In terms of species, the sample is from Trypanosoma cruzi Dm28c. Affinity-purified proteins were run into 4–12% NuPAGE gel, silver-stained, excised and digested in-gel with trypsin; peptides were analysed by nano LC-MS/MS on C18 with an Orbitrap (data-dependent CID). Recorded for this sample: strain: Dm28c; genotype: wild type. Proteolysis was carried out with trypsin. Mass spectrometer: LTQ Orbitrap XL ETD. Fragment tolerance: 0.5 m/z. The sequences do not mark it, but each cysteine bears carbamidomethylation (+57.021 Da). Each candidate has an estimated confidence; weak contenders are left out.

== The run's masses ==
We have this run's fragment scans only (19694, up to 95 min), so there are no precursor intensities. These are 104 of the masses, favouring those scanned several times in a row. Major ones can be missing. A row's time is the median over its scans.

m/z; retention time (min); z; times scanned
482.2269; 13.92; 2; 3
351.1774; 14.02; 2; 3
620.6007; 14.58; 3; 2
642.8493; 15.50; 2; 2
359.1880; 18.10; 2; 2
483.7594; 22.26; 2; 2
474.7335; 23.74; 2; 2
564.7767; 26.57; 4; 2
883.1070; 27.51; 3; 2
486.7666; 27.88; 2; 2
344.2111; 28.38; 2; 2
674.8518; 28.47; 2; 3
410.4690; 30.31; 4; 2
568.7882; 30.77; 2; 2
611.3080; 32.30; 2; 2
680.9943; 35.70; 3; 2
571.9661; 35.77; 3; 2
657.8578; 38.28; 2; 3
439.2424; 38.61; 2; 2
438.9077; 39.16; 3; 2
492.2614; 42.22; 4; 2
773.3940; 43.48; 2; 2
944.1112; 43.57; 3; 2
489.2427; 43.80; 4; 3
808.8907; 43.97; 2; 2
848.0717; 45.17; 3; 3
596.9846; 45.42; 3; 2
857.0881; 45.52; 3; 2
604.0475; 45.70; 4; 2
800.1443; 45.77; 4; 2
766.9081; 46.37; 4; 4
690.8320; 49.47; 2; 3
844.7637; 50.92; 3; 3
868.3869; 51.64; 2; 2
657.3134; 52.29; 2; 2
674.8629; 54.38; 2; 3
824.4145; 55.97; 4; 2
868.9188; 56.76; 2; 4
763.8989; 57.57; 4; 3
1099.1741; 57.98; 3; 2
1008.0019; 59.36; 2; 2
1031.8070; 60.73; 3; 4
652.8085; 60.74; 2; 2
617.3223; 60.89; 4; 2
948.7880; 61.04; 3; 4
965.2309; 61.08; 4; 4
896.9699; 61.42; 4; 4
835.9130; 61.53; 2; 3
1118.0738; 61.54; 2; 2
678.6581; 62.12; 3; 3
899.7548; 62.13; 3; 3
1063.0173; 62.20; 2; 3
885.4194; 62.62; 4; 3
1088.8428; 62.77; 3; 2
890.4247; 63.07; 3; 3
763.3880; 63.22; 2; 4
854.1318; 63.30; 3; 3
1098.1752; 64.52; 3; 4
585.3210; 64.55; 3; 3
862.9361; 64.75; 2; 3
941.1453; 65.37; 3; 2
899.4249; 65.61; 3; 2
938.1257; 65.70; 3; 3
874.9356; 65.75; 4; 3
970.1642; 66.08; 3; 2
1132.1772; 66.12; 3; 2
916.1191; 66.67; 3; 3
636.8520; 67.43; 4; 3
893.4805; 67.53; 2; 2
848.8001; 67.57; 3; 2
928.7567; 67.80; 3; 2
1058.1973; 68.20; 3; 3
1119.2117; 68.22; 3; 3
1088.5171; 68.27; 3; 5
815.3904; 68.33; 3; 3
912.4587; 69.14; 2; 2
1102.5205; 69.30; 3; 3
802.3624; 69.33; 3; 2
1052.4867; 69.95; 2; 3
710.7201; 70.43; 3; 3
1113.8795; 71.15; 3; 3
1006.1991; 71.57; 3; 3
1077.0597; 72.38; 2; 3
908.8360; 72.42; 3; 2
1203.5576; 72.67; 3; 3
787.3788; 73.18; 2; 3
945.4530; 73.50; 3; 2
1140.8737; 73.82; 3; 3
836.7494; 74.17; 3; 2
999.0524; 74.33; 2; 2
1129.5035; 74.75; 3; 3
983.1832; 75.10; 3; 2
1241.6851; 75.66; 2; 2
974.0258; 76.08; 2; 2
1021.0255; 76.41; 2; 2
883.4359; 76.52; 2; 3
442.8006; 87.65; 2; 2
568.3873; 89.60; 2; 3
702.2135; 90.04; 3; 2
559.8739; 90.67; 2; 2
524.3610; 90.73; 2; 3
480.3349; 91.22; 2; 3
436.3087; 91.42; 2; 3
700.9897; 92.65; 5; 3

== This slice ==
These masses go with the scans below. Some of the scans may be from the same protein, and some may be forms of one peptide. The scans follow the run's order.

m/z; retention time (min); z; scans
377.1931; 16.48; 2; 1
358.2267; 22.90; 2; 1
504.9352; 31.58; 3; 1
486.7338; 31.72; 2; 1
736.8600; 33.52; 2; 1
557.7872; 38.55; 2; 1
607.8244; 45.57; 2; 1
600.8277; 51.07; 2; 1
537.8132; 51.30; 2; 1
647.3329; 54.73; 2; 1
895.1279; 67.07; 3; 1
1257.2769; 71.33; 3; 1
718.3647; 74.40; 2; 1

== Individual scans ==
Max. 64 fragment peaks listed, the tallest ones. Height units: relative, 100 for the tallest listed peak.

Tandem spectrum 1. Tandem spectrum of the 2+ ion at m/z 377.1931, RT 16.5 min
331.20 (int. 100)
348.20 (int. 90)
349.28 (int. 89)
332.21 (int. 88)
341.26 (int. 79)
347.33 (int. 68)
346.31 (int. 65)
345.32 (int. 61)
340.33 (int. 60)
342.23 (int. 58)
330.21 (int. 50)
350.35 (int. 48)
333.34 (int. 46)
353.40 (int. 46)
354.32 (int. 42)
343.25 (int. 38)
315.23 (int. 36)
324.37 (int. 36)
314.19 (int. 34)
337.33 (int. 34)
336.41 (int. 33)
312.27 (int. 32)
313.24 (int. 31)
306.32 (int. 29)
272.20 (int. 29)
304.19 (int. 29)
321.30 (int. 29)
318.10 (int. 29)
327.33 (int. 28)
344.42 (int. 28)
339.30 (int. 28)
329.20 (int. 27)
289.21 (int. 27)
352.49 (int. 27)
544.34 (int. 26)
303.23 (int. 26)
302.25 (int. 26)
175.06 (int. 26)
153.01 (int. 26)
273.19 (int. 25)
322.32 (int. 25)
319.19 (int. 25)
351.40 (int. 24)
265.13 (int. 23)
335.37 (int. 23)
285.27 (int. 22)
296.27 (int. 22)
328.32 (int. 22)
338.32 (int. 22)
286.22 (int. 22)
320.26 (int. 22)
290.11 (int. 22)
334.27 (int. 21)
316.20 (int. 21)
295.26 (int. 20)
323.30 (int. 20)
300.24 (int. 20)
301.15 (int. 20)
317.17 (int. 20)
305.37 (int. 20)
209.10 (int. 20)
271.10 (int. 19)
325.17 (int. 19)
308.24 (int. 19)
Matches: no peptide assigned

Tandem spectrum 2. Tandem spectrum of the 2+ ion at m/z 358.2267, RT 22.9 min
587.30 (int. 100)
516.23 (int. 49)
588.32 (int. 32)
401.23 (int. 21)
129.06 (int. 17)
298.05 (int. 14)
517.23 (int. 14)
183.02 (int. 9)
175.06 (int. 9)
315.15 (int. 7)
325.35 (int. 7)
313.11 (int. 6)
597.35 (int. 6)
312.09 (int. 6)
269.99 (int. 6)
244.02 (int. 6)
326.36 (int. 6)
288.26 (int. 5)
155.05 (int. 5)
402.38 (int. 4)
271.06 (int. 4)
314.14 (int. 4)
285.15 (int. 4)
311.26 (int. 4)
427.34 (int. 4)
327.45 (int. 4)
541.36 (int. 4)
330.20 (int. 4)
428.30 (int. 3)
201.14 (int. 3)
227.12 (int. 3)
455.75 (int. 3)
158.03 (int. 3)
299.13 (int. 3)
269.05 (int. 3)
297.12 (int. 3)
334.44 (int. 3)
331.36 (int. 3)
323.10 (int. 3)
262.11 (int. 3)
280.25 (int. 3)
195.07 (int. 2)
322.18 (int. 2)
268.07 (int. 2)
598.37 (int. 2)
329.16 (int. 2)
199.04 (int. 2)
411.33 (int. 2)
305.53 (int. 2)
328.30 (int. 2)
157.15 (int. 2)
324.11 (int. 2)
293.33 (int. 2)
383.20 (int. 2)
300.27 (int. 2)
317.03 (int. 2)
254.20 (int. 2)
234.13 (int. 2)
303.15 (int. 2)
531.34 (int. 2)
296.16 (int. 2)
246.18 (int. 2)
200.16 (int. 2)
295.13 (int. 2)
Matches:
- GVSALLR	0.80
- KAIAANK	0.10
Another sequence also explains some of the peaks.
Protein: Ferric reductase (TCDM_07019, V5DBI6), if the peptide is right
Peak annotations, taking the likeliest candidate:
587.30 (int. 100) [?]
516.23 (int. 49) [?]
588.32 (int. 32) [?]
401.23 (int. 21) [y3]
129.06 (int. 17) [a2]
298.05 (int. 14) [b4-NH3]
517.23 (int. 14) [?]
183.02 (int. 9) [?]
175.06 (int. 9) [y1]
315.15 (int. 7) [b4]
325.35 (int. 7) [?]
313.11 (int. 6) [?]
597.35 (int. 6) [?]
312.09 (int. 6) [?]
269.99 (int. 6) [?]
244.02 (int. 6) [b3]
326.36 (int. 6) [?]
288.26 (int. 5) [?]
155.05 (int. 5) [?]
402.38 (int. 4) [y3+i]
271.06 (int. 4) [?]
314.14 (int. 4) [?]
285.15 (int. 4) [?]
311.26 (int. 4) [?]
427.34 (int. 4) [?]
327.45 (int. 4) [?]
541.36 (int. 4) [?]
330.20 (int. 4) [?]
428.30 (int. 3) [?]
201.14 (int. 3) [?]
227.12 (int. 3) [?]
455.75 (int. 3) [?]
158.03 (int. 3) [y1-NH3]
299.13 (int. 3) [?]
269.05 (int. 3) [?]
297.12 (int. 3) [b4-H2O]
334.44 (int. 3) [?]
331.36 (int. 3) [?]
323.10 (int. 3) [?]
262.11 (int. 3) [?]
280.25 (int. 3) [?]
195.07 (int. 2) [?]
322.18 (int. 2) [?]
268.07 (int. 2) [?]
598.37 (int. 2) [?]
329.16 (int. 2) [?]
199.04 (int. 2) [?]
411.33 (int. 2) [?]
305.53 (int. 2) [?]
328.30 (int. 2) [?]
157.15 (int. 2) [?]
324.11 (int. 2) [?]
293.33 (int. 2) [?]
383.20 (int. 2) [?]
300.27 (int. 2) [?]
317.03 (int. 2) [?]
254.20 (int. 2) [?]
234.13 (int. 2) [?]
303.15 (int. 2) [?]
531.34 (int. 2) [?]
296.16 (int. 2) [?]
246.18 (int. 2) [?]
200.16 (int. 2) [?]
295.13 (int. 2) [?]

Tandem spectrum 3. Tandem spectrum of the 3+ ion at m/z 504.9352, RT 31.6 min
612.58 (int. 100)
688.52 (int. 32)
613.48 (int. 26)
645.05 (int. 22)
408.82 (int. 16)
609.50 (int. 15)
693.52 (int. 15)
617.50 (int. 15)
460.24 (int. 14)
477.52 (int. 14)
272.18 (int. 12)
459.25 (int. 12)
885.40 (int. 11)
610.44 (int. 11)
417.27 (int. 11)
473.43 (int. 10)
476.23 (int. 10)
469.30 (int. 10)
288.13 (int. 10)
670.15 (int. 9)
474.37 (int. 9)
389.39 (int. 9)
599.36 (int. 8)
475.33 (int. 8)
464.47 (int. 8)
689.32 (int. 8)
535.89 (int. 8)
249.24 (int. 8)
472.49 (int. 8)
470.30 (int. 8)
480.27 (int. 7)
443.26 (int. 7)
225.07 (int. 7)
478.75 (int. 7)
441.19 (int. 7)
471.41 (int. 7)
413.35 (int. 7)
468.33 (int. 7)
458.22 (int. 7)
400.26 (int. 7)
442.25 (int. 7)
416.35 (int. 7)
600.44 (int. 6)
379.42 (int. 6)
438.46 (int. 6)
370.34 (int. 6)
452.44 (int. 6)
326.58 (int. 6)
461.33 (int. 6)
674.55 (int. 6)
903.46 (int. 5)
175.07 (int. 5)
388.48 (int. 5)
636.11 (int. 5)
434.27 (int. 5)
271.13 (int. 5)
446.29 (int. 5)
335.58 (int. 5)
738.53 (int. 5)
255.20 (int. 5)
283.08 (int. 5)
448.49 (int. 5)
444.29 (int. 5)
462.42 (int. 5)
Matches:
- HSAFSSASQLPKPR	0.99
Protein: Histone H3 variant (TCDM_14419, V5BSE9)
Peak annotations:
612.58 (int. 100) [b12-H2O(2+)]
688.52 (int. 32) [y13(2+) or b7]
613.48 (int. 26) [?]
645.05 (int. 22) [y12(2+)]
408.82 (int. 16) [?]
609.50 (int. 15) [y11(2+)]
693.52 (int. 15) [?]
617.50 (int. 15) [b6]
460.24 (int. 14) [?]
477.52 (int. 14) [?]
272.18 (int. 12) [y2]
459.25 (int. 12) [?]
885.40 (int. 11) [b9-H2O]
610.44 (int. 11) [?]
417.27 (int. 11) [?]
473.43 (int. 10) [?]
476.23 (int. 10) [?]
469.30 (int. 10) [?]
288.13 (int. 10) [?]
670.15 (int. 9) [b13(2+)]
474.37 (int. 9) [?]
389.39 (int. 9) [?]
599.36 (int. 8) [b6-H2O]
475.33 (int. 8) [?]
464.47 (int. 8) [?]
689.32 (int. 8) [?]
535.89 (int. 8) [y10(2+)]
249.24 (int. 8) [?]
472.49 (int. 8) [?]
470.30 (int. 8) [?]
480.27 (int. 7) [?]
443.26 (int. 7) [b4]
225.07 (int. 7) [b2]
478.75 (int. 7) [?]
441.19 (int. 7) [?]
471.41 (int. 7) [?]
413.35 (int. 7) [y7(2+)]
468.33 (int. 7) [?]
458.22 (int. 7) [?]
400.26 (int. 7) [y3]
442.25 (int. 7) [?]
416.35 (int. 7) [?]
600.44 (int. 6) [?]
379.42 (int. 6) [?]
438.46 (int. 6) [?]
370.34 (int. 6) [?]
452.44 (int. 6) [b9(2+)]
326.58 (int. 6) [?]
461.33 (int. 6) [?]
674.55 (int. 6) [?]
903.46 (int. 5) [b9]
175.07 (int. 5) [y1]
388.48 (int. 5) [b8(2+)]
636.11 (int. 5) [?]
434.27 (int. 5) [?]
271.13 (int. 5) [?]
446.29 (int. 5) [?]
335.58 (int. 5) [?]
738.53 (int. 5) [y6]
255.20 (int. 5) [y2-NH3]
283.08 (int. 5) [?]
448.49 (int. 5) [?]
444.29 (int. 5) [?]
462.42 (int. 5) [?]

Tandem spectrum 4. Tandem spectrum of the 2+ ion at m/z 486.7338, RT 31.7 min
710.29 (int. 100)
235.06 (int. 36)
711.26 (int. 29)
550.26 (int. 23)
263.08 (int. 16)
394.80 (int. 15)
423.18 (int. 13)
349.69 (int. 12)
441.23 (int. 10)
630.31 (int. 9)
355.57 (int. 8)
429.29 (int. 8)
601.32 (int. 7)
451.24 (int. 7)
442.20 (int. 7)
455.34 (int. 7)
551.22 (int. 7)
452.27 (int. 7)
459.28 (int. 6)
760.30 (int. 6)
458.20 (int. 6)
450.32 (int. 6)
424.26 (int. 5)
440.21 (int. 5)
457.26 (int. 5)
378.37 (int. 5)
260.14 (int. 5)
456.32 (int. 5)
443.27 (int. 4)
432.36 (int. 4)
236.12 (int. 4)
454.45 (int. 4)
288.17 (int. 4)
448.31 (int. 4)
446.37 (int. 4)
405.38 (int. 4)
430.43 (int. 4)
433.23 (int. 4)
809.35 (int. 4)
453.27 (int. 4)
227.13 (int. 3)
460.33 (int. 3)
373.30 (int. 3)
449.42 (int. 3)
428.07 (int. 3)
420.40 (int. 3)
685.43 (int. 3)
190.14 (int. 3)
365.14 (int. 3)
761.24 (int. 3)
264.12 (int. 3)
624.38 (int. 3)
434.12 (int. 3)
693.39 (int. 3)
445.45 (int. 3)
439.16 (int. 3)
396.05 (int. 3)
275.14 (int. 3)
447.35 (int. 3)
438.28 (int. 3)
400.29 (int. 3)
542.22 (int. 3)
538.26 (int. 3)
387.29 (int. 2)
Matches:
- YVCGQFAK	0.90
Protein: Sperm-associated antigen 6 (TCDM_09750, V5D560)
Peak annotations:
710.29 (int. 100) [y6]
235.06 (int. 36) [a2]
711.26 (int. 29) [y6+i]
550.26 (int. 23) [y5]
263.08 (int. 16) [b2]
394.80 (int. 15) [?]
423.18 (int. 13) [b3]
349.69 (int. 12) [?]
441.23 (int. 10) [?]
630.31 (int. 9) [?]
355.57 (int. 8) [y6(2+)]
429.29 (int. 8) [?]
601.32 (int. 7) [?]
451.24 (int. 7) [?]
442.20 (int. 7) [?]
455.34 (int. 7) [?]
551.22 (int. 7) [y5+i]
452.27 (int. 7) [?]
459.28 (int. 6) [?]
760.30 (int. 6) [?]
458.20 (int. 6) [?]
450.32 (int. 6) [?]
424.26 (int. 5) [?]
440.21 (int. 5) [?]
457.26 (int. 5) [?]
378.37 (int. 5) [?]
260.14 (int. 5) [?]
456.32 (int. 5) [?]
443.27 (int. 4) [?]
432.36 (int. 4) [?]
236.12 (int. 4) [?]
454.45 (int. 4) [?]
288.17 (int. 4) [?]
448.31 (int. 4) [?]
446.37 (int. 4) [?]
405.38 (int. 4) [?]
430.43 (int. 4) [?]
433.23 (int. 4) [?]
809.35 (int. 4) [?]
453.27 (int. 4) [?]
227.13 (int. 3) [?]
460.33 (int. 3) [?]
373.30 (int. 3) [?]
449.42 (int. 3) [?]
428.07 (int. 3) [?]
420.40 (int. 3) [?]
685.43 (int. 3) [?]
190.14 (int. 3) [?]
365.14 (int. 3) [y3]
761.24 (int. 3) [?]
264.12 (int. 3) [?]
624.38 (int. 3) [?]
434.12 (int. 3) [?]
693.39 (int. 3) [?]
445.45 (int. 3) [?]
439.16 (int. 3) [?]
396.05 (int. 3) [?]
275.14 (int. 3) [?]
447.35 (int. 3) [?]
438.28 (int. 3) [?]
400.29 (int. 3) [?]
542.22 (int. 3) [?]
538.26 (int. 3) [?]
387.29 (int. 2) [?]

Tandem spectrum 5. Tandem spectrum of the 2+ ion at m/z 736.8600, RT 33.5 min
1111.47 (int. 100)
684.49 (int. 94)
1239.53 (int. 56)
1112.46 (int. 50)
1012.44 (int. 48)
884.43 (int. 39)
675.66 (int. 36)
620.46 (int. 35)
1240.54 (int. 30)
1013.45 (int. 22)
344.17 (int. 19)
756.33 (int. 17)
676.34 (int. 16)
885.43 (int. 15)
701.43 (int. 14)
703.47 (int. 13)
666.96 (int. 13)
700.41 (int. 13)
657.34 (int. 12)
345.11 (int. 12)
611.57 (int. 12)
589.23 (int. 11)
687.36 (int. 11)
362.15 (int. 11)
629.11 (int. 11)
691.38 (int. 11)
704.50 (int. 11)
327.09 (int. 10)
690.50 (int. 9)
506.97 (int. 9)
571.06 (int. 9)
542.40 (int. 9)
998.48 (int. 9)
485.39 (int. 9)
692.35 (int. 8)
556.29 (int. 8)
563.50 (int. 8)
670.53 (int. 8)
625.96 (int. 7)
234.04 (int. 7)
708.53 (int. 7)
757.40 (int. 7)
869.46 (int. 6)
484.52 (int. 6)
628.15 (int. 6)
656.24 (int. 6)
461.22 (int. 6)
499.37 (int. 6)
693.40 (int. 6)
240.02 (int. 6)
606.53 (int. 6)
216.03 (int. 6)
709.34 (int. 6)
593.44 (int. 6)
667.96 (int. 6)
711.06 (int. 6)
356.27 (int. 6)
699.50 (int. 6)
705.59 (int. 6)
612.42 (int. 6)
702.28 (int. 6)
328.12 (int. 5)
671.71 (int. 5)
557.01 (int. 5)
Matches:
- IENYHVQQVQQS	0.99
Protein: Sperm-associated antigen 6 (TCDM_09750, V5D560)
Peak annotations:
1111.47 (int. 100) [b9]
684.49 (int. 94) [b11(2+)]
1239.53 (int. 56) [b10]
1112.46 (int. 50) [b9+i]
1012.44 (int. 48) [b8]
884.43 (int. 39) [b7]
675.66 (int. 36) [?]
620.46 (int. 35) [b10(2+)]
1240.54 (int. 30) [b10+i]
1013.45 (int. 22) [b8+i]
344.17 (int. 19) [y3-H2O]
756.33 (int. 17) [b6]
676.34 (int. 16) [?]
885.43 (int. 15) [b7+i]
701.43 (int. 14) [?]
703.47 (int. 13) [?]
666.96 (int. 13) [?]
700.41 (int. 13) [?]
657.34 (int. 12) [b5]
345.11 (int. 12) [?]
611.57 (int. 12) [?]
589.23 (int. 11) [y5]
687.36 (int. 11) [?]
362.15 (int. 11) [y3]
629.11 (int. 11) [?]
691.38 (int. 11) [?]
704.50 (int. 11) [?]
327.09 (int. 10) [?]
690.50 (int. 9) [?]
506.97 (int. 9) [?]
571.06 (int. 9) [?]
542.40 (int. 9) [?]
998.48 (int. 9) [?]
485.39 (int. 9) [?]
692.35 (int. 8) [?]
556.29 (int. 8) [b9(2+)]
563.50 (int. 8) [?]
670.53 (int. 8) [?]
625.96 (int. 7) [?]
234.04 (int. 7) [y2]
708.53 (int. 7) [?]
757.40 (int. 7) [b6+i]
869.46 (int. 6) [?]
484.52 (int. 6) [?]
628.15 (int. 6) [?]
656.24 (int. 6) [?]
461.22 (int. 6) [y4]
499.37 (int. 6) [?]
693.40 (int. 6) [?]
240.02 (int. 6) [?]
606.53 (int. 6) [?]
216.03 (int. 6) [y2-H2O]
709.34 (int. 6) [?]
593.44 (int. 6) [?]
667.96 (int. 6) [?]
711.06 (int. 6) [?]
356.27 (int. 6) [?]
699.50 (int. 6) [?]
705.59 (int. 6) [?]
612.42 (int. 6) [?]
702.28 (int. 6) [?]
328.12 (int. 5) [?]
671.71 (int. 5) [?]
557.01 (int. 5) [?]

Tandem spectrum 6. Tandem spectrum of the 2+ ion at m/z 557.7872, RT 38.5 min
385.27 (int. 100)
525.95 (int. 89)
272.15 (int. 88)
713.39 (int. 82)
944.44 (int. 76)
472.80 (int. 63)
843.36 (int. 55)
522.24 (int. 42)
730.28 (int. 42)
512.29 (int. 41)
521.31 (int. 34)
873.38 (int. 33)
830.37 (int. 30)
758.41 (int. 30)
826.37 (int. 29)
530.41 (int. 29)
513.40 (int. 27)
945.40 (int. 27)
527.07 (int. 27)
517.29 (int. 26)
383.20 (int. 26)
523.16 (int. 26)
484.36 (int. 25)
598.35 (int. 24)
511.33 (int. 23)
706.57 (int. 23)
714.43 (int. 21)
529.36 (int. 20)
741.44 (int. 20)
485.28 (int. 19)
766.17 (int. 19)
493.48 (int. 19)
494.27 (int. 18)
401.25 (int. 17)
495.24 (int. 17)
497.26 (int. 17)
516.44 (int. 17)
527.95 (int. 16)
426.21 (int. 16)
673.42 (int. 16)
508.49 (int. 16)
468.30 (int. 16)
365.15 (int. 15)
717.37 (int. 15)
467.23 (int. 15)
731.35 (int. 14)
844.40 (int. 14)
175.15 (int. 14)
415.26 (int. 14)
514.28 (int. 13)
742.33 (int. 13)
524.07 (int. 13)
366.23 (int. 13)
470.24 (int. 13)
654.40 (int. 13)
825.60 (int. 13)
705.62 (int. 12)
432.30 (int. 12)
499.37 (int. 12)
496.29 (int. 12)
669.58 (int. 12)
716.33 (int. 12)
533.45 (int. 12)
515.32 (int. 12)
Matches:
- AVADCNVLPR	0.99
Protein: Sperm-associated antigen 6 (TCDM_09750, V5D560)
Peak annotations:
385.27 (int. 100) [y3]
525.95 (int. 89) [?]
272.15 (int. 88) [y2]
713.39 (int. 82) [?]
944.44 (int. 76) [y8]
472.80 (int. 63) [y8(2+)]
843.36 (int. 55) [b8]
522.24 (int. 42) [y9(2+)]
730.28 (int. 42) [b7]
512.29 (int. 41) [?]
521.31 (int. 34) [?]
873.38 (int. 33) [y7]
830.37 (int. 30) [?]
758.41 (int. 30) [y6]
826.37 (int. 29) [b8-NH3]
530.41 (int. 29) [?]
513.40 (int. 27) [?]
945.40 (int. 27) [y8+i]
527.07 (int. 27) [?]
517.29 (int. 26) [b5]
383.20 (int. 26) [?]
523.16 (int. 26) [?]
484.36 (int. 25) [y4]
598.35 (int. 24) [y5]
511.33 (int. 23) [?]
706.57 (int. 23) [?]
714.43 (int. 21) [?]
529.36 (int. 20) [?]
741.44 (int. 20) [?]
485.28 (int. 19) [?]
766.17 (int. 19) [?]
493.48 (int. 19) [?]
494.27 (int. 18) [?]
401.25 (int. 17) [?]
495.24 (int. 17) [?]
497.26 (int. 17) [?]
516.44 (int. 17) [?]
527.95 (int. 16) [?]
426.21 (int. 16) [?]
673.42 (int. 16) [?]
508.49 (int. 16) [?]
468.30 (int. 16) [?]
365.15 (int. 15) [?]
717.37 (int. 15) [?]
467.23 (int. 15) [?]
731.35 (int. 14) [b7+i]
844.40 (int. 14) [b8+i]
175.15 (int. 14) [y1]
415.26 (int. 14) [?]
514.28 (int. 13) [?]
742.33 (int. 13) [?]
524.07 (int. 13) [?]
366.23 (int. 13) [?]
470.24 (int. 13) [?]
654.40 (int. 13) [?]
825.60 (int. 13) [?]
705.62 (int. 12) [?]
432.30 (int. 12) [?]
499.37 (int. 12) [?]
496.29 (int. 12) [?]
669.58 (int. 12) [?]
716.33 (int. 12) [?]
533.45 (int. 12) [?]
515.32 (int. 12) [?]

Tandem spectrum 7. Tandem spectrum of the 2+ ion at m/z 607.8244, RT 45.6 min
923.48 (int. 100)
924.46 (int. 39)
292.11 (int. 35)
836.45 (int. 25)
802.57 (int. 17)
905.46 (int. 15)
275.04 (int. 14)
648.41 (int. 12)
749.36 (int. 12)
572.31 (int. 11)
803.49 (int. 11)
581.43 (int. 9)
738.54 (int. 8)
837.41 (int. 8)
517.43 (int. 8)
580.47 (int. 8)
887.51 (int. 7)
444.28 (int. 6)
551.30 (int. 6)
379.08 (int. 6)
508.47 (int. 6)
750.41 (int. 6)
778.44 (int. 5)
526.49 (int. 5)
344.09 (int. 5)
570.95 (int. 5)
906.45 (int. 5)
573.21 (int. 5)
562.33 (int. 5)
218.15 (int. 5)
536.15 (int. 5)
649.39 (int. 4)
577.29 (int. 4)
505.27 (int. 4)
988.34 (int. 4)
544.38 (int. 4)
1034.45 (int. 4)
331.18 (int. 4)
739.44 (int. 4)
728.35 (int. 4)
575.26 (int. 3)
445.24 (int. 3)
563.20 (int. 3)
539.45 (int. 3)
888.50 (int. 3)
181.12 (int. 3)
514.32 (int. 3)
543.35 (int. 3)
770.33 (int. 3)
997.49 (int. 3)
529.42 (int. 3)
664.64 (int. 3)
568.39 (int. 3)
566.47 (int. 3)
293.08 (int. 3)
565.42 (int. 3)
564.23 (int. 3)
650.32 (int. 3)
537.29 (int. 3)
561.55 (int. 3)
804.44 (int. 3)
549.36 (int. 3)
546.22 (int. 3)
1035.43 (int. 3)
Matches:
- YQSSTGFLIAK	0.99
Protein: Histone H3 variant (TCDM_14419, V5BSE9)
Peak annotations:
923.48 (int. 100) [y9]
924.46 (int. 39) [y9+i]
292.11 (int. 35) [b2]
836.45 (int. 25) [y8]
802.57 (int. 17) [?]
905.46 (int. 15) [y9-H2O]
275.04 (int. 14) [b2-NH3]
648.41 (int. 12) [y6]
749.36 (int. 12) [y7]
572.31 (int. 11) [?]
803.49 (int. 11) [?]
581.43 (int. 9) [?]
738.54 (int. 8) [?]
837.41 (int. 8) [y8+i]
517.43 (int. 8) [y10-H2O(2+)]
580.47 (int. 8) [?]
887.51 (int. 7) [?]
444.28 (int. 6) [y4]
551.30 (int. 6) [?]
379.08 (int. 6) [b3]
508.47 (int. 6) [?]
750.41 (int. 6) [y7+i]
778.44 (int. 5) [?]
526.49 (int. 5) [?]
344.09 (int. 5) [?]
570.95 (int. 5) [?]
906.45 (int. 5) [?]
573.21 (int. 5) [?]
562.33 (int. 5) [?]
218.15 (int. 5) [y2]
536.15 (int. 5) [?]
649.39 (int. 4) [y6+i]
577.29 (int. 4) [?]
505.27 (int. 4) [?]
988.34 (int. 4) [?]
544.38 (int. 4) [?]
1034.45 (int. 4) [?]
331.18 (int. 4) [y3]
739.44 (int. 4) [?]
728.35 (int. 4) [?]
575.26 (int. 3) [?]
445.24 (int. 3) [?]
563.20 (int. 3) [?]
539.45 (int. 3) [?]
888.50 (int. 3) [?]
181.12 (int. 3) [?]
514.32 (int. 3) [?]
543.35 (int. 3) [?]
770.33 (int. 3) [?]
997.49 (int. 3) [b9]
529.42 (int. 3) [?]
664.64 (int. 3) [?]
568.39 (int. 3) [?]
566.47 (int. 3) [?]
293.08 (int. 3) [?]
565.42 (int. 3) [?]
564.23 (int. 3) [?]
650.32 (int. 3) [?]
537.29 (int. 3) [?]
561.55 (int. 3) [?]
804.44 (int. 3) [?]
549.36 (int. 3) [?]
546.22 (int. 3) [?]
1035.43 (int. 3) [?]

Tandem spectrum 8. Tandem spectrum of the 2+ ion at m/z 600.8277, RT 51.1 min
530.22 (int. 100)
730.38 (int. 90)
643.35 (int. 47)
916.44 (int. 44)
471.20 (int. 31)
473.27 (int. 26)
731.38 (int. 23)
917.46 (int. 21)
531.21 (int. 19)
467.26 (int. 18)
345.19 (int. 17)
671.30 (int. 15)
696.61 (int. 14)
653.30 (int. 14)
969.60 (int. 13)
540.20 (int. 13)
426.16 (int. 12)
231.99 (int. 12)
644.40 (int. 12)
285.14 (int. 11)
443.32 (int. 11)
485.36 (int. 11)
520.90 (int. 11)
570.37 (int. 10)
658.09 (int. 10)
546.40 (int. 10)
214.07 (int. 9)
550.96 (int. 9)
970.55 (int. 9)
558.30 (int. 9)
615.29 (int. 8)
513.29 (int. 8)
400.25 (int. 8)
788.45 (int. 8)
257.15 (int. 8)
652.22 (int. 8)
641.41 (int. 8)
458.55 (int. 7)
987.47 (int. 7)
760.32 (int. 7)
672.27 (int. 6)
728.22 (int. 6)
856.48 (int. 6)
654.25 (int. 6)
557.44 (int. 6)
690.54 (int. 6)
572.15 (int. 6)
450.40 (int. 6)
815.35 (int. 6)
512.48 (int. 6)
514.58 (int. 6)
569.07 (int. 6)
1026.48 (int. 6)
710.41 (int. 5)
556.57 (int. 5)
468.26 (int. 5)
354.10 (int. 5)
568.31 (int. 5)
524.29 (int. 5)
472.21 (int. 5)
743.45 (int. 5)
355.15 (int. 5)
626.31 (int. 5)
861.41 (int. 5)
Matches:
- AAAAWSLGQIGR	0.99
Protein: Sperm-associated antigen 6 (TCDM_09750, V5D560)
Peak annotations:
530.22 (int. 100) [y5]
730.38 (int. 90) [y7]
643.35 (int. 47) [y6]
916.44 (int. 44) [y8]
471.20 (int. 31) [b5]
473.27 (int. 26) [y4]
731.38 (int. 23) [y7+i]
917.46 (int. 21) [y8+i]
531.21 (int. 19) [y5+i]
467.26 (int. 18) [?]
345.19 (int. 17) [y3]
671.30 (int. 15) [b7]
696.61 (int. 14) [?]
653.30 (int. 14) [b7-H2O]
969.60 (int. 13) [?]
540.20 (int. 13) [b6-H2O]
426.16 (int. 12) [?]
231.99 (int. 12) [y2]
644.40 (int. 12) [y6+i]
285.14 (int. 11) [b4]
443.32 (int. 11) [?]
485.36 (int. 11) [?]
520.90 (int. 11) [?]
570.37 (int. 10) [?]
658.09 (int. 10) [?]
546.40 (int. 10) [?]
214.07 (int. 9) [b3]
550.96 (int. 9) [?]
970.55 (int. 9) [?]
558.30 (int. 9) [b6]
615.29 (int. 8) [?]
513.29 (int. 8) [y5-NH3]
400.25 (int. 8) [?]
788.45 (int. 8) [?]
257.15 (int. 8) [a4]
652.22 (int. 8) [?]
641.41 (int. 8) [?]
458.55 (int. 7) [?]
987.47 (int. 7) [y9]
760.32 (int. 7) [?]
672.27 (int. 6) [b7+i]
728.22 (int. 6) [b8]
856.48 (int. 6) [b9]
654.25 (int. 6) [b7-H2O+i]
557.44 (int. 6) [?]
690.54 (int. 6) [?]
572.15 (int. 6) [?]
450.40 (int. 6) [?]
815.35 (int. 6) [?]
512.48 (int. 6) [?]
514.58 (int. 6) [?]
569.07 (int. 6) [?]
1026.48 (int. 6) [b11]
710.41 (int. 5) [b8-H2O]
556.57 (int. 5) [?]
468.26 (int. 5) [?]
354.10 (int. 5) [?]
568.31 (int. 5) [?]
524.29 (int. 5) [?]
472.21 (int. 5) [b5+i]
743.45 (int. 5) [?]
355.15 (int. 5) [?]
626.31 (int. 5) [y6-NH3]
861.41 (int. 5) [?]

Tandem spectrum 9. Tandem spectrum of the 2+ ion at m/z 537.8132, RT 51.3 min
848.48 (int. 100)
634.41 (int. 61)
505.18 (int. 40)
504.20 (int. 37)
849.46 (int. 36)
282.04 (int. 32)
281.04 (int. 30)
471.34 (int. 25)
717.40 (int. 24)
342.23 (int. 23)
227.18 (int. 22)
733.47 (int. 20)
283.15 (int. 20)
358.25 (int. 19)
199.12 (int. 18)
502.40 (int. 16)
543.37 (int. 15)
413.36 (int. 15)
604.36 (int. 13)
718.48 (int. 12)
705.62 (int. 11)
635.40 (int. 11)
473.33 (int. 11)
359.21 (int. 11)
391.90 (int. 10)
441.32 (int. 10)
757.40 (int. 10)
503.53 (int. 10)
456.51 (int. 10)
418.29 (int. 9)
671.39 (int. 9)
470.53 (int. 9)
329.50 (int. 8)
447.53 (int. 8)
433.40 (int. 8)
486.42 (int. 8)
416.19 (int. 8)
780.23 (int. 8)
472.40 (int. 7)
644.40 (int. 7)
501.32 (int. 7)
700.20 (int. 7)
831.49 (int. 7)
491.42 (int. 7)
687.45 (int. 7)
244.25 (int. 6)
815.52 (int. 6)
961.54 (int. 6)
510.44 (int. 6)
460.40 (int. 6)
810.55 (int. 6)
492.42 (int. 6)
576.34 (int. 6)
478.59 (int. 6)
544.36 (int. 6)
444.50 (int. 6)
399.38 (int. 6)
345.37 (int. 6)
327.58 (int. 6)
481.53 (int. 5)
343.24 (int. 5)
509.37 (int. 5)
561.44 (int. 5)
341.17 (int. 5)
Matches:
- LLDVYLNPK	0.99
Protein: Sperm-associated antigen 6 (TCDM_09750, V5D560)
Peak annotations:
848.48 (int. 100) [y7]
634.41 (int. 61) [y5]
505.18 (int. 40) [?]
504.20 (int. 37) [?]
849.46 (int. 36) [y7+i]
282.04 (int. 32) [?]
281.04 (int. 30) [?]
471.34 (int. 25) [y4]
717.40 (int. 24) [b6]
342.23 (int. 23) [b3]
227.18 (int. 22) [b2]
733.47 (int. 20) [y6]
283.15 (int. 20) [?]
358.25 (int. 19) [y3]
199.12 (int. 18) [a2]
502.40 (int. 16) [?]
543.37 (int. 15) [?]
413.36 (int. 15) [?]
604.36 (int. 13) [b5]
718.48 (int. 12) [b6+i]
705.62 (int. 11) [?]
635.40 (int. 11) [y5+i]
473.33 (int. 11) [?]
359.21 (int. 11) [?]
391.90 (int. 10) [?]
441.32 (int. 10) [b4]
757.40 (int. 10) [?]
503.53 (int. 10) [?]
456.51 (int. 10) [?]
418.29 (int. 9) [?]
671.39 (int. 9) [?]
470.53 (int. 9) [?]
329.50 (int. 8) [?]
447.53 (int. 8) [?]
433.40 (int. 8) [?]
486.42 (int. 8) [?]
416.19 (int. 8) [?]
780.23 (int. 8) [?]
472.40 (int. 7) [y4+i]
644.40 (int. 7) [?]
501.32 (int. 7) [?]
700.20 (int. 7) [?]
831.49 (int. 7) [?]
491.42 (int. 7) [?]
687.45 (int. 7) [?]
244.25 (int. 6) [y2]
815.52 (int. 6) [?]
961.54 (int. 6) [y8]
510.44 (int. 6) [?]
460.40 (int. 6) [?]
810.55 (int. 6) [?]
492.42 (int. 6) [?]
576.34 (int. 6) [a5]
478.59 (int. 6) [?]
544.36 (int. 6) [?]
444.50 (int. 6) [?]
399.38 (int. 6) [?]
345.37 (int. 6) [?]
327.58 (int. 6) [?]
481.53 (int. 5) [?]
343.24 (int. 5) [?]
509.37 (int. 5) [?]
561.44 (int. 5) [?]
341.17 (int. 5) [y3-NH3]

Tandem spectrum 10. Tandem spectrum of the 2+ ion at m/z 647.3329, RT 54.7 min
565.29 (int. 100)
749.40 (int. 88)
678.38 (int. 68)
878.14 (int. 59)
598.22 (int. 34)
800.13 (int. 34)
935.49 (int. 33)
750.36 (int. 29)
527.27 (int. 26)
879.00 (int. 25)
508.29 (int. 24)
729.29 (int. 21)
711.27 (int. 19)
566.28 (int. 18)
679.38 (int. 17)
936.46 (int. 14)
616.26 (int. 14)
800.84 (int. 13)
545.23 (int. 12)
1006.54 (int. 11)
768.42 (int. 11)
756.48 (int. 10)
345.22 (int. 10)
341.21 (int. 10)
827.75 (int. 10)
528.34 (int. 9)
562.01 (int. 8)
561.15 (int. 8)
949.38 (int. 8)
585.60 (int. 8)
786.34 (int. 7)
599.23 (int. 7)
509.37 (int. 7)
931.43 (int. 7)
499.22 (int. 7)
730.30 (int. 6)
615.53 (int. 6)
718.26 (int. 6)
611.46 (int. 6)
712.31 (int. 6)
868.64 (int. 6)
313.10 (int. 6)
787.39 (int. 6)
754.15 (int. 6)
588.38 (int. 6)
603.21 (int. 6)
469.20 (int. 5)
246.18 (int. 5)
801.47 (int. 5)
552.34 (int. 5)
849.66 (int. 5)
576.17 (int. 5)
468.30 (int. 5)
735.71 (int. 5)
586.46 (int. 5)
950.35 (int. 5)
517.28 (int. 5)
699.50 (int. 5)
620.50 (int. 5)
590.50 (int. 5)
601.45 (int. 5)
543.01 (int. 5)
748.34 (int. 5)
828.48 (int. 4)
Matches:
- ESAAWALGYVAR	0.99
Protein: Sperm-associated antigen 6 (TCDM_09750, V5D560)
Peak annotations:
565.29 (int. 100) [y5]
749.40 (int. 88) [y7]
678.38 (int. 68) [y6]
878.14 (int. 59) [?]
598.22 (int. 34) [b6-H2O]
800.13 (int. 34) [?]
935.49 (int. 33) [y8]
750.36 (int. 29) [y7+i]
527.27 (int. 26) [b5-H2O]
879.00 (int. 25) [?]
508.29 (int. 24) [y4]
729.29 (int. 21) [b7]
711.27 (int. 19) [b7-H2O]
566.28 (int. 18) [y5+i]
679.38 (int. 17) [y6+i]
936.46 (int. 14) [y8+i]
616.26 (int. 14) [b6]
800.84 (int. 13) [?]
545.23 (int. 12) [b5]
1006.54 (int. 11) [y9]
768.42 (int. 11) [b8-H2O]
756.48 (int. 10) [?]
345.22 (int. 10) [y3]
341.21 (int. 10) [b4-H2O]
827.75 (int. 10) [?]
528.34 (int. 9) [b5-H2O+i]
562.01 (int. 8) [?]
561.15 (int. 8) [?]
949.38 (int. 8) [b9]
585.60 (int. 8) [?]
786.34 (int. 7) [b8]
599.23 (int. 7) [b6-H2O+i]
509.37 (int. 7) [y4+i]
931.43 (int. 7) [b9-H2O]
499.22 (int. 7) [?]
730.30 (int. 6) [b7+i]
615.53 (int. 6) [?]
718.26 (int. 6) [?]
611.46 (int. 6) [?]
712.31 (int. 6) [b7-H2O+i]
868.64 (int. 6) [?]
313.10 (int. 6) [?]
787.39 (int. 6) [?]
754.15 (int. 6) [?]
588.38 (int. 6) [?]
603.21 (int. 6) [?]
469.20 (int. 5) [?]
246.18 (int. 5) [y2]
801.47 (int. 5) [?]
552.34 (int. 5) [?]
849.66 (int. 5) [?]
576.17 (int. 5) [?]
468.30 (int. 5) [y8(2+)]
735.71 (int. 5) [?]
586.46 (int. 5) [?]
950.35 (int. 5) [b9+i]
517.28 (int. 5) [a5]
699.50 (int. 5) [?]
620.50 (int. 5) [?]
590.50 (int. 5) [?]
601.45 (int. 5) [?]
543.01 (int. 5) [?]
748.34 (int. 5) [?]
828.48 (int. 4) [?]

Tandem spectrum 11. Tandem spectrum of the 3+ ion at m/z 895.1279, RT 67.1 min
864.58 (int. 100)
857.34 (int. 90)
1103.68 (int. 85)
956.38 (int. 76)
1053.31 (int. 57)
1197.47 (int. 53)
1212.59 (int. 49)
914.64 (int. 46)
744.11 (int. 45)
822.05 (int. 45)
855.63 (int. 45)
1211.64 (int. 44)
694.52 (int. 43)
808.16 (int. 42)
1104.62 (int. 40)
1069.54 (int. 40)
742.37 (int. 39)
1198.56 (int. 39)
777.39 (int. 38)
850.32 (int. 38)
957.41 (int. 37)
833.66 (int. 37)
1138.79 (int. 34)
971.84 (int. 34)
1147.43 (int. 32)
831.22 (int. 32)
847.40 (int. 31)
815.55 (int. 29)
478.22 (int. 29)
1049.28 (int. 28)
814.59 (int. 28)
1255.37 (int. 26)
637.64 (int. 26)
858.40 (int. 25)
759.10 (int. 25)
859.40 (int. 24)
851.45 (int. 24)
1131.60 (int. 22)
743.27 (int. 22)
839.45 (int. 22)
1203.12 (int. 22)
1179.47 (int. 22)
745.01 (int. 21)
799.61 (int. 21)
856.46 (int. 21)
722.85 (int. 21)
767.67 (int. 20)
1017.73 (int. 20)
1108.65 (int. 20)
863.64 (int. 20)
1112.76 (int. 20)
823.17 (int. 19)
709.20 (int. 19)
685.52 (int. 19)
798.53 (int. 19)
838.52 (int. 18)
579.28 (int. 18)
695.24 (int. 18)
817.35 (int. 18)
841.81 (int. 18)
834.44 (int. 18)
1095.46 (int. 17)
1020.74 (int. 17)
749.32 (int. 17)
Matches:
- HTPELAQLVVNAGGVGALVDYTSESR	0.99
Protein: Sperm-associated antigen 6 (TCDM_09750, V5D560)
Peak annotations:
864.58 (int. 100) [b18(2+)]
857.34 (int. 90) [y7]
1103.68 (int. 85) [b22(2+)]
956.38 (int. 76) [y8]
1053.31 (int. 57) [b21(2+) or y21(2+)]
1197.47 (int. 53) [y11]
1212.59 (int. 49) [?]
914.64 (int. 46) [?]
744.11 (int. 45) [b15(2+)]
822.05 (int. 45) [?]
855.63 (int. 45) [?]
1211.64 (int. 44) [b24(2+)]
694.52 (int. 43) [b14(2+)]
808.16 (int. 42) [b17(2+)]
1104.62 (int. 40) [?]
1069.54 (int. 40) [y9]
742.37 (int. 39) [y6]
1198.56 (int. 39) [y11+i]
777.39 (int. 38) [b7]
850.32 (int. 38) [?]
957.41 (int. 37) [y8+i]
833.66 (int. 37) [?]
1138.79 (int. 34) [?]
971.84 (int. 34) [b20(2+)]
1147.43 (int. 32) [b23(2+)]
831.22 (int. 32) [?]
847.40 (int. 31) [?]
815.55 (int. 29) [?]
478.22 (int. 29) [y4]
1049.28 (int. 28) [?]
814.59 (int. 28) [?]
1255.37 (int. 26) [b25(2+)]
637.64 (int. 26) [b12(2+)]
858.40 (int. 25) [y7+i]
759.10 (int. 25) [?]
859.40 (int. 24) [?]
851.45 (int. 24) [?]
1131.60 (int. 22) [?]
743.27 (int. 22) [y6+i]
839.45 (int. 22) [?]
1203.12 (int. 22) [?]
1179.47 (int. 22) [?]
745.01 (int. 21) [?]
799.61 (int. 21) [?]
856.46 (int. 21) [?]
722.85 (int. 21) [?]
767.67 (int. 20) [?]
1017.73 (int. 20) [?]
1108.65 (int. 20) [?]
863.64 (int. 20) [?]
1112.76 (int. 20) [?]
823.17 (int. 19) [?]
709.20 (int. 19) [?]
685.52 (int. 19) [b14-H2O(2+)]
798.53 (int. 19) [y16(2+)]
838.52 (int. 18) [?]
579.28 (int. 18) [y5]
695.24 (int. 18) [?]
817.35 (int. 18) [?]
841.81 (int. 18) [?]
834.44 (int. 18) [?]
1095.46 (int. 17) [?]
1020.74 (int. 17) [?]
749.32 (int. 17) [?]

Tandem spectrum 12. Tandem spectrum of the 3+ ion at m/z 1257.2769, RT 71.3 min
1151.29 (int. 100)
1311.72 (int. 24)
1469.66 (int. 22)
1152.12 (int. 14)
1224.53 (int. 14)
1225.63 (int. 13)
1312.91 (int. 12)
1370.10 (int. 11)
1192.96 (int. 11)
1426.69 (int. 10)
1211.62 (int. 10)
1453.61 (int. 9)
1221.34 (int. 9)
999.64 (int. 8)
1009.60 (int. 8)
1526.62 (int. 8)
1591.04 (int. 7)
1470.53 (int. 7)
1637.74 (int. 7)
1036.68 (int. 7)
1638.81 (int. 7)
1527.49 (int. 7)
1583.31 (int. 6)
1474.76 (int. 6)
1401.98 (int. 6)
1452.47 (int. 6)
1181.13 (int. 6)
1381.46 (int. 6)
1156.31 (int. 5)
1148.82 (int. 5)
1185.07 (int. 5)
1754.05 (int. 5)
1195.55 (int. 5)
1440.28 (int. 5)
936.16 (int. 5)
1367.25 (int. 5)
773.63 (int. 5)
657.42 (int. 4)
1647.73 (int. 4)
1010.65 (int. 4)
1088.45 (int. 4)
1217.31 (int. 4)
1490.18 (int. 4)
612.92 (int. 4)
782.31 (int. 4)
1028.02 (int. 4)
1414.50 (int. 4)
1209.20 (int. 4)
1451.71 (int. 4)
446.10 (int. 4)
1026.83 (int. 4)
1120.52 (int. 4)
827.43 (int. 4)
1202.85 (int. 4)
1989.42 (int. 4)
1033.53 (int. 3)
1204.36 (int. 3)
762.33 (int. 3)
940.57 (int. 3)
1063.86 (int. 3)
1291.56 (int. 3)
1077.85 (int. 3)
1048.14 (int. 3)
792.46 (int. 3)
Matches:
- LAEYIQSINNCYPPEIVQYYSPQYAQTFLEK	0.90
Protein: Sperm-associated antigen 6 (TCDM_09750, V5D560)
Peak annotations:
1151.29 (int. 100) [y19(2+)]
1311.72 (int. 24) [y11]
1469.66 (int. 22) [b12]
1152.12 (int. 14) [?]
1224.53 (int. 14) [y10]
1225.63 (int. 13) [y10+i]
1312.91 (int. 12) [?]
1370.10 (int. 11) [y22(2+)]
1192.96 (int. 11) [?]
1426.69 (int. 10) [y23(2+)]
1211.62 (int. 10) [?]
1453.61 (int. 9) [?]
1221.34 (int. 9) [b20-H2O(2+)]
999.64 (int. 8) [y8]
1009.60 (int. 8) [?]
1526.62 (int. 8) [?]
1591.04 (int. 7) [y26(2+)]
1470.53 (int. 7) [b12+i]
1637.74 (int. 7) [y13]
1036.68 (int. 7) [?]
1638.81 (int. 7) [y13+i]
1527.49 (int. 7) [?]
1583.31 (int. 6) [?]
1474.76 (int. 6) [y12]
1401.98 (int. 6) [?]
1452.47 (int. 6) [?]
1181.13 (int. 6) [?]
1381.46 (int. 6) [?]
1156.31 (int. 5) [?]
1148.82 (int. 5) [b19(2+)]
1185.07 (int. 5) [?]
1754.05 (int. 5) [?]
1195.55 (int. 5) [?]
1440.28 (int. 5) [?]
936.16 (int. 5) [?]
1367.25 (int. 5) [?]
773.63 (int. 5) [?]
657.42 (int. 4) [?]
1647.73 (int. 4) [?]
1010.65 (int. 4) [?]
1088.45 (int. 4) [?]
1217.31 (int. 4) [?]
1490.18 (int. 4) [?]
612.92 (int. 4) [y10(2+)]
782.31 (int. 4) [?]
1028.02 (int. 4) [?]
1414.50 (int. 4) [?]
1209.20 (int. 4) [?]
1451.71 (int. 4) [b12-H2O]
446.10 (int. 4) [?]
1026.83 (int. 4) [?]
1120.52 (int. 4) [?]
827.43 (int. 4) [?]
1202.85 (int. 4) [?]
1989.42 (int. 4) [?]
1033.53 (int. 3) [?]
1204.36 (int. 3) [?]
762.33 (int. 3) [?]
940.57 (int. 3) [?]
1063.86 (int. 3) [?]
1291.56 (int. 3) [?]
1077.85 (int. 3) [?]
1048.14 (int. 3) [?]
792.46 (int. 3) [?]

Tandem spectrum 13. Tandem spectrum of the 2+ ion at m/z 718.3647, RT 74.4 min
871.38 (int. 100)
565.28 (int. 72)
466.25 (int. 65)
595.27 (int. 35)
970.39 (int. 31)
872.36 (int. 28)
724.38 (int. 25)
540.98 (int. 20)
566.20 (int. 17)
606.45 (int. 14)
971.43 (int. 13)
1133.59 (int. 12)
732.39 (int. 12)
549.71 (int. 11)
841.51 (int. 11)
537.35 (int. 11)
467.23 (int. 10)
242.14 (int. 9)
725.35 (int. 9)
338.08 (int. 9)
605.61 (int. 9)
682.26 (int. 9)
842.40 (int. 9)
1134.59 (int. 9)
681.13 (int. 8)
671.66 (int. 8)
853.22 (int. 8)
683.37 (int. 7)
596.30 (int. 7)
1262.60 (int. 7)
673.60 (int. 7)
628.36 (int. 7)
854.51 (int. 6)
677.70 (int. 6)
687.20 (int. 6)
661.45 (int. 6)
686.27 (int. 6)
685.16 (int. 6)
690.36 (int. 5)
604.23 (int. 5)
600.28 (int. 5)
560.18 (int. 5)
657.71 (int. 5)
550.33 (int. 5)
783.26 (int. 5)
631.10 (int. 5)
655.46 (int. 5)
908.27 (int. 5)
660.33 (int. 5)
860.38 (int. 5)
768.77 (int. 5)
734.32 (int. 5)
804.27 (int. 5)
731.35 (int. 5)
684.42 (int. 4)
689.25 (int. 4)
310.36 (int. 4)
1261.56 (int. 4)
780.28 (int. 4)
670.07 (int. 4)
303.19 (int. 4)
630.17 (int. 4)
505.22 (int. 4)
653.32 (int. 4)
Matches:
- (-17.03)-QIIQVFEEYQR	0.99
Protein: Sperm-associated antigen 6 (TCDM_09750, V5D560)
Peak annotations:
871.38 (int. 100) [y6]
565.28 (int. 72) [b5]
466.25 (int. 65) [y3 or b4]
595.27 (int. 35) [y4]
970.39 (int. 31) [y7]
872.36 (int. 28) [y6+i]
724.38 (int. 25) [y5]
540.98 (int. 20) [y8-H2O(2+)]
566.20 (int. 17) [b5+i]
606.45 (int. 14) [y9(2+)]
971.43 (int. 13) [y7+i]
1133.59 (int. 12) [b9]
732.39 (int. 12) [?]
549.71 (int. 11) [y8(2+)]
841.51 (int. 11) [b7]
537.35 (int. 11) [a5]
467.23 (int. 10) [?]
242.14 (int. 9) [?]
725.35 (int. 9) [y5+i]
338.08 (int. 9) [b3]
605.61 (int. 9) [?]
682.26 (int. 9) [?]
842.40 (int. 9) [?]
1134.59 (int. 9) [b9+i]
681.13 (int. 8) [?]
671.66 (int. 8) [?]
853.22 (int. 8) [?]
683.37 (int. 7) [?]
596.30 (int. 7) [y4+i]
1262.60 (int. 7) [?]
673.60 (int. 7) [?]
628.36 (int. 7) [?]
854.51 (int. 6) [?]
677.70 (int. 6) [?]
687.20 (int. 6) [?]
661.45 (int. 6) [?]
686.27 (int. 6) [?]
685.16 (int. 6) [?]
690.36 (int. 5) [?]
604.23 (int. 5) [?]
600.28 (int. 5) [?]
560.18 (int. 5) [?]
657.71 (int. 5) [?]
550.33 (int. 5) [?]
783.26 (int. 5) [?]
631.10 (int. 5) [?]
655.46 (int. 5) [?]
908.27 (int. 5) [?]
660.33 (int. 5) [?]
860.38 (int. 5) [?]
768.77 (int. 5) [?]
734.32 (int. 5) [?]
804.27 (int. 5) [?]
731.35 (int. 5) [?]
684.42 (int. 4) [?]
689.25 (int. 4) [?]
310.36 (int. 4) [?]
1261.56 (int. 4) [b10]
780.28 (int. 4) [?]
670.07 (int. 4) [?]
303.19 (int. 4) [y2]
630.17 (int. 4) [?]
505.22 (int. 4) [?]
653.32 (int. 4) [?]

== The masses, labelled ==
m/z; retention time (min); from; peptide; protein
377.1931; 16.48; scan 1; unknown; -
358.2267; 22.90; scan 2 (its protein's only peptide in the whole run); GVSALLR (uncertain); Ferric reductase (V5DBI6), if the peptide is right (rests on one peptide)
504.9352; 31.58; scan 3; HSAFSSASQLPKPR; Histone H3 variant (V5BSE9)
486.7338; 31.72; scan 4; YVCGQFAK; Sperm-associated antigen 6 (V5D560)
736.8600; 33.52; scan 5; IENYHVQQVQQS; Sperm-associated antigen 6 (V5D560)
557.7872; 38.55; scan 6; AVADCNVLPR; Sperm-associated antigen 6 (V5D560)
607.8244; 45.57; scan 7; YQSSTGFLIAK; Histone H3 variant (V5BSE9)
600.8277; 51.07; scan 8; AAAAWSLGQIGR; Sperm-associated antigen 6 (V5D560)
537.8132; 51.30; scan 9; LLDVYLNPK; Sperm-associated antigen 6 (V5D560)
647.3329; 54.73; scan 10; ESAAWALGYVAR; Sperm-associated antigen 6 (V5D560)
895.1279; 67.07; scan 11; HTPELAQLVVNAGGVGALVDYTSESR; Sperm-associated antigen 6 (V5D560)
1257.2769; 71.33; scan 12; LAEYIQSINNCYPPEIVQYYSPQYAQTFLEK; Sperm-associated antigen 6 (V5D560)
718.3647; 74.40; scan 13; (-17.03)-QIIQVFEEYQR; Sperm-associated antigen 6 (V5D560)

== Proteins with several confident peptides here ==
- Scans 3 and 7: 2 peptides of Histone H3 variant (TCDM_14419, V5BSE9). These scans cover residues 13-26 and 70-80 of its 151 residues.
- Scans 4, 5, 6, 8, 9, 10, 11, 12 and 13: 9 peptides of Sperm-associated antigen 6 (TCDM_09750, V5D560). These scans cover residues 5-15, 143-154, 281-306, 354-365, 373-391, 432-439 and 471-513 of its 513 residues.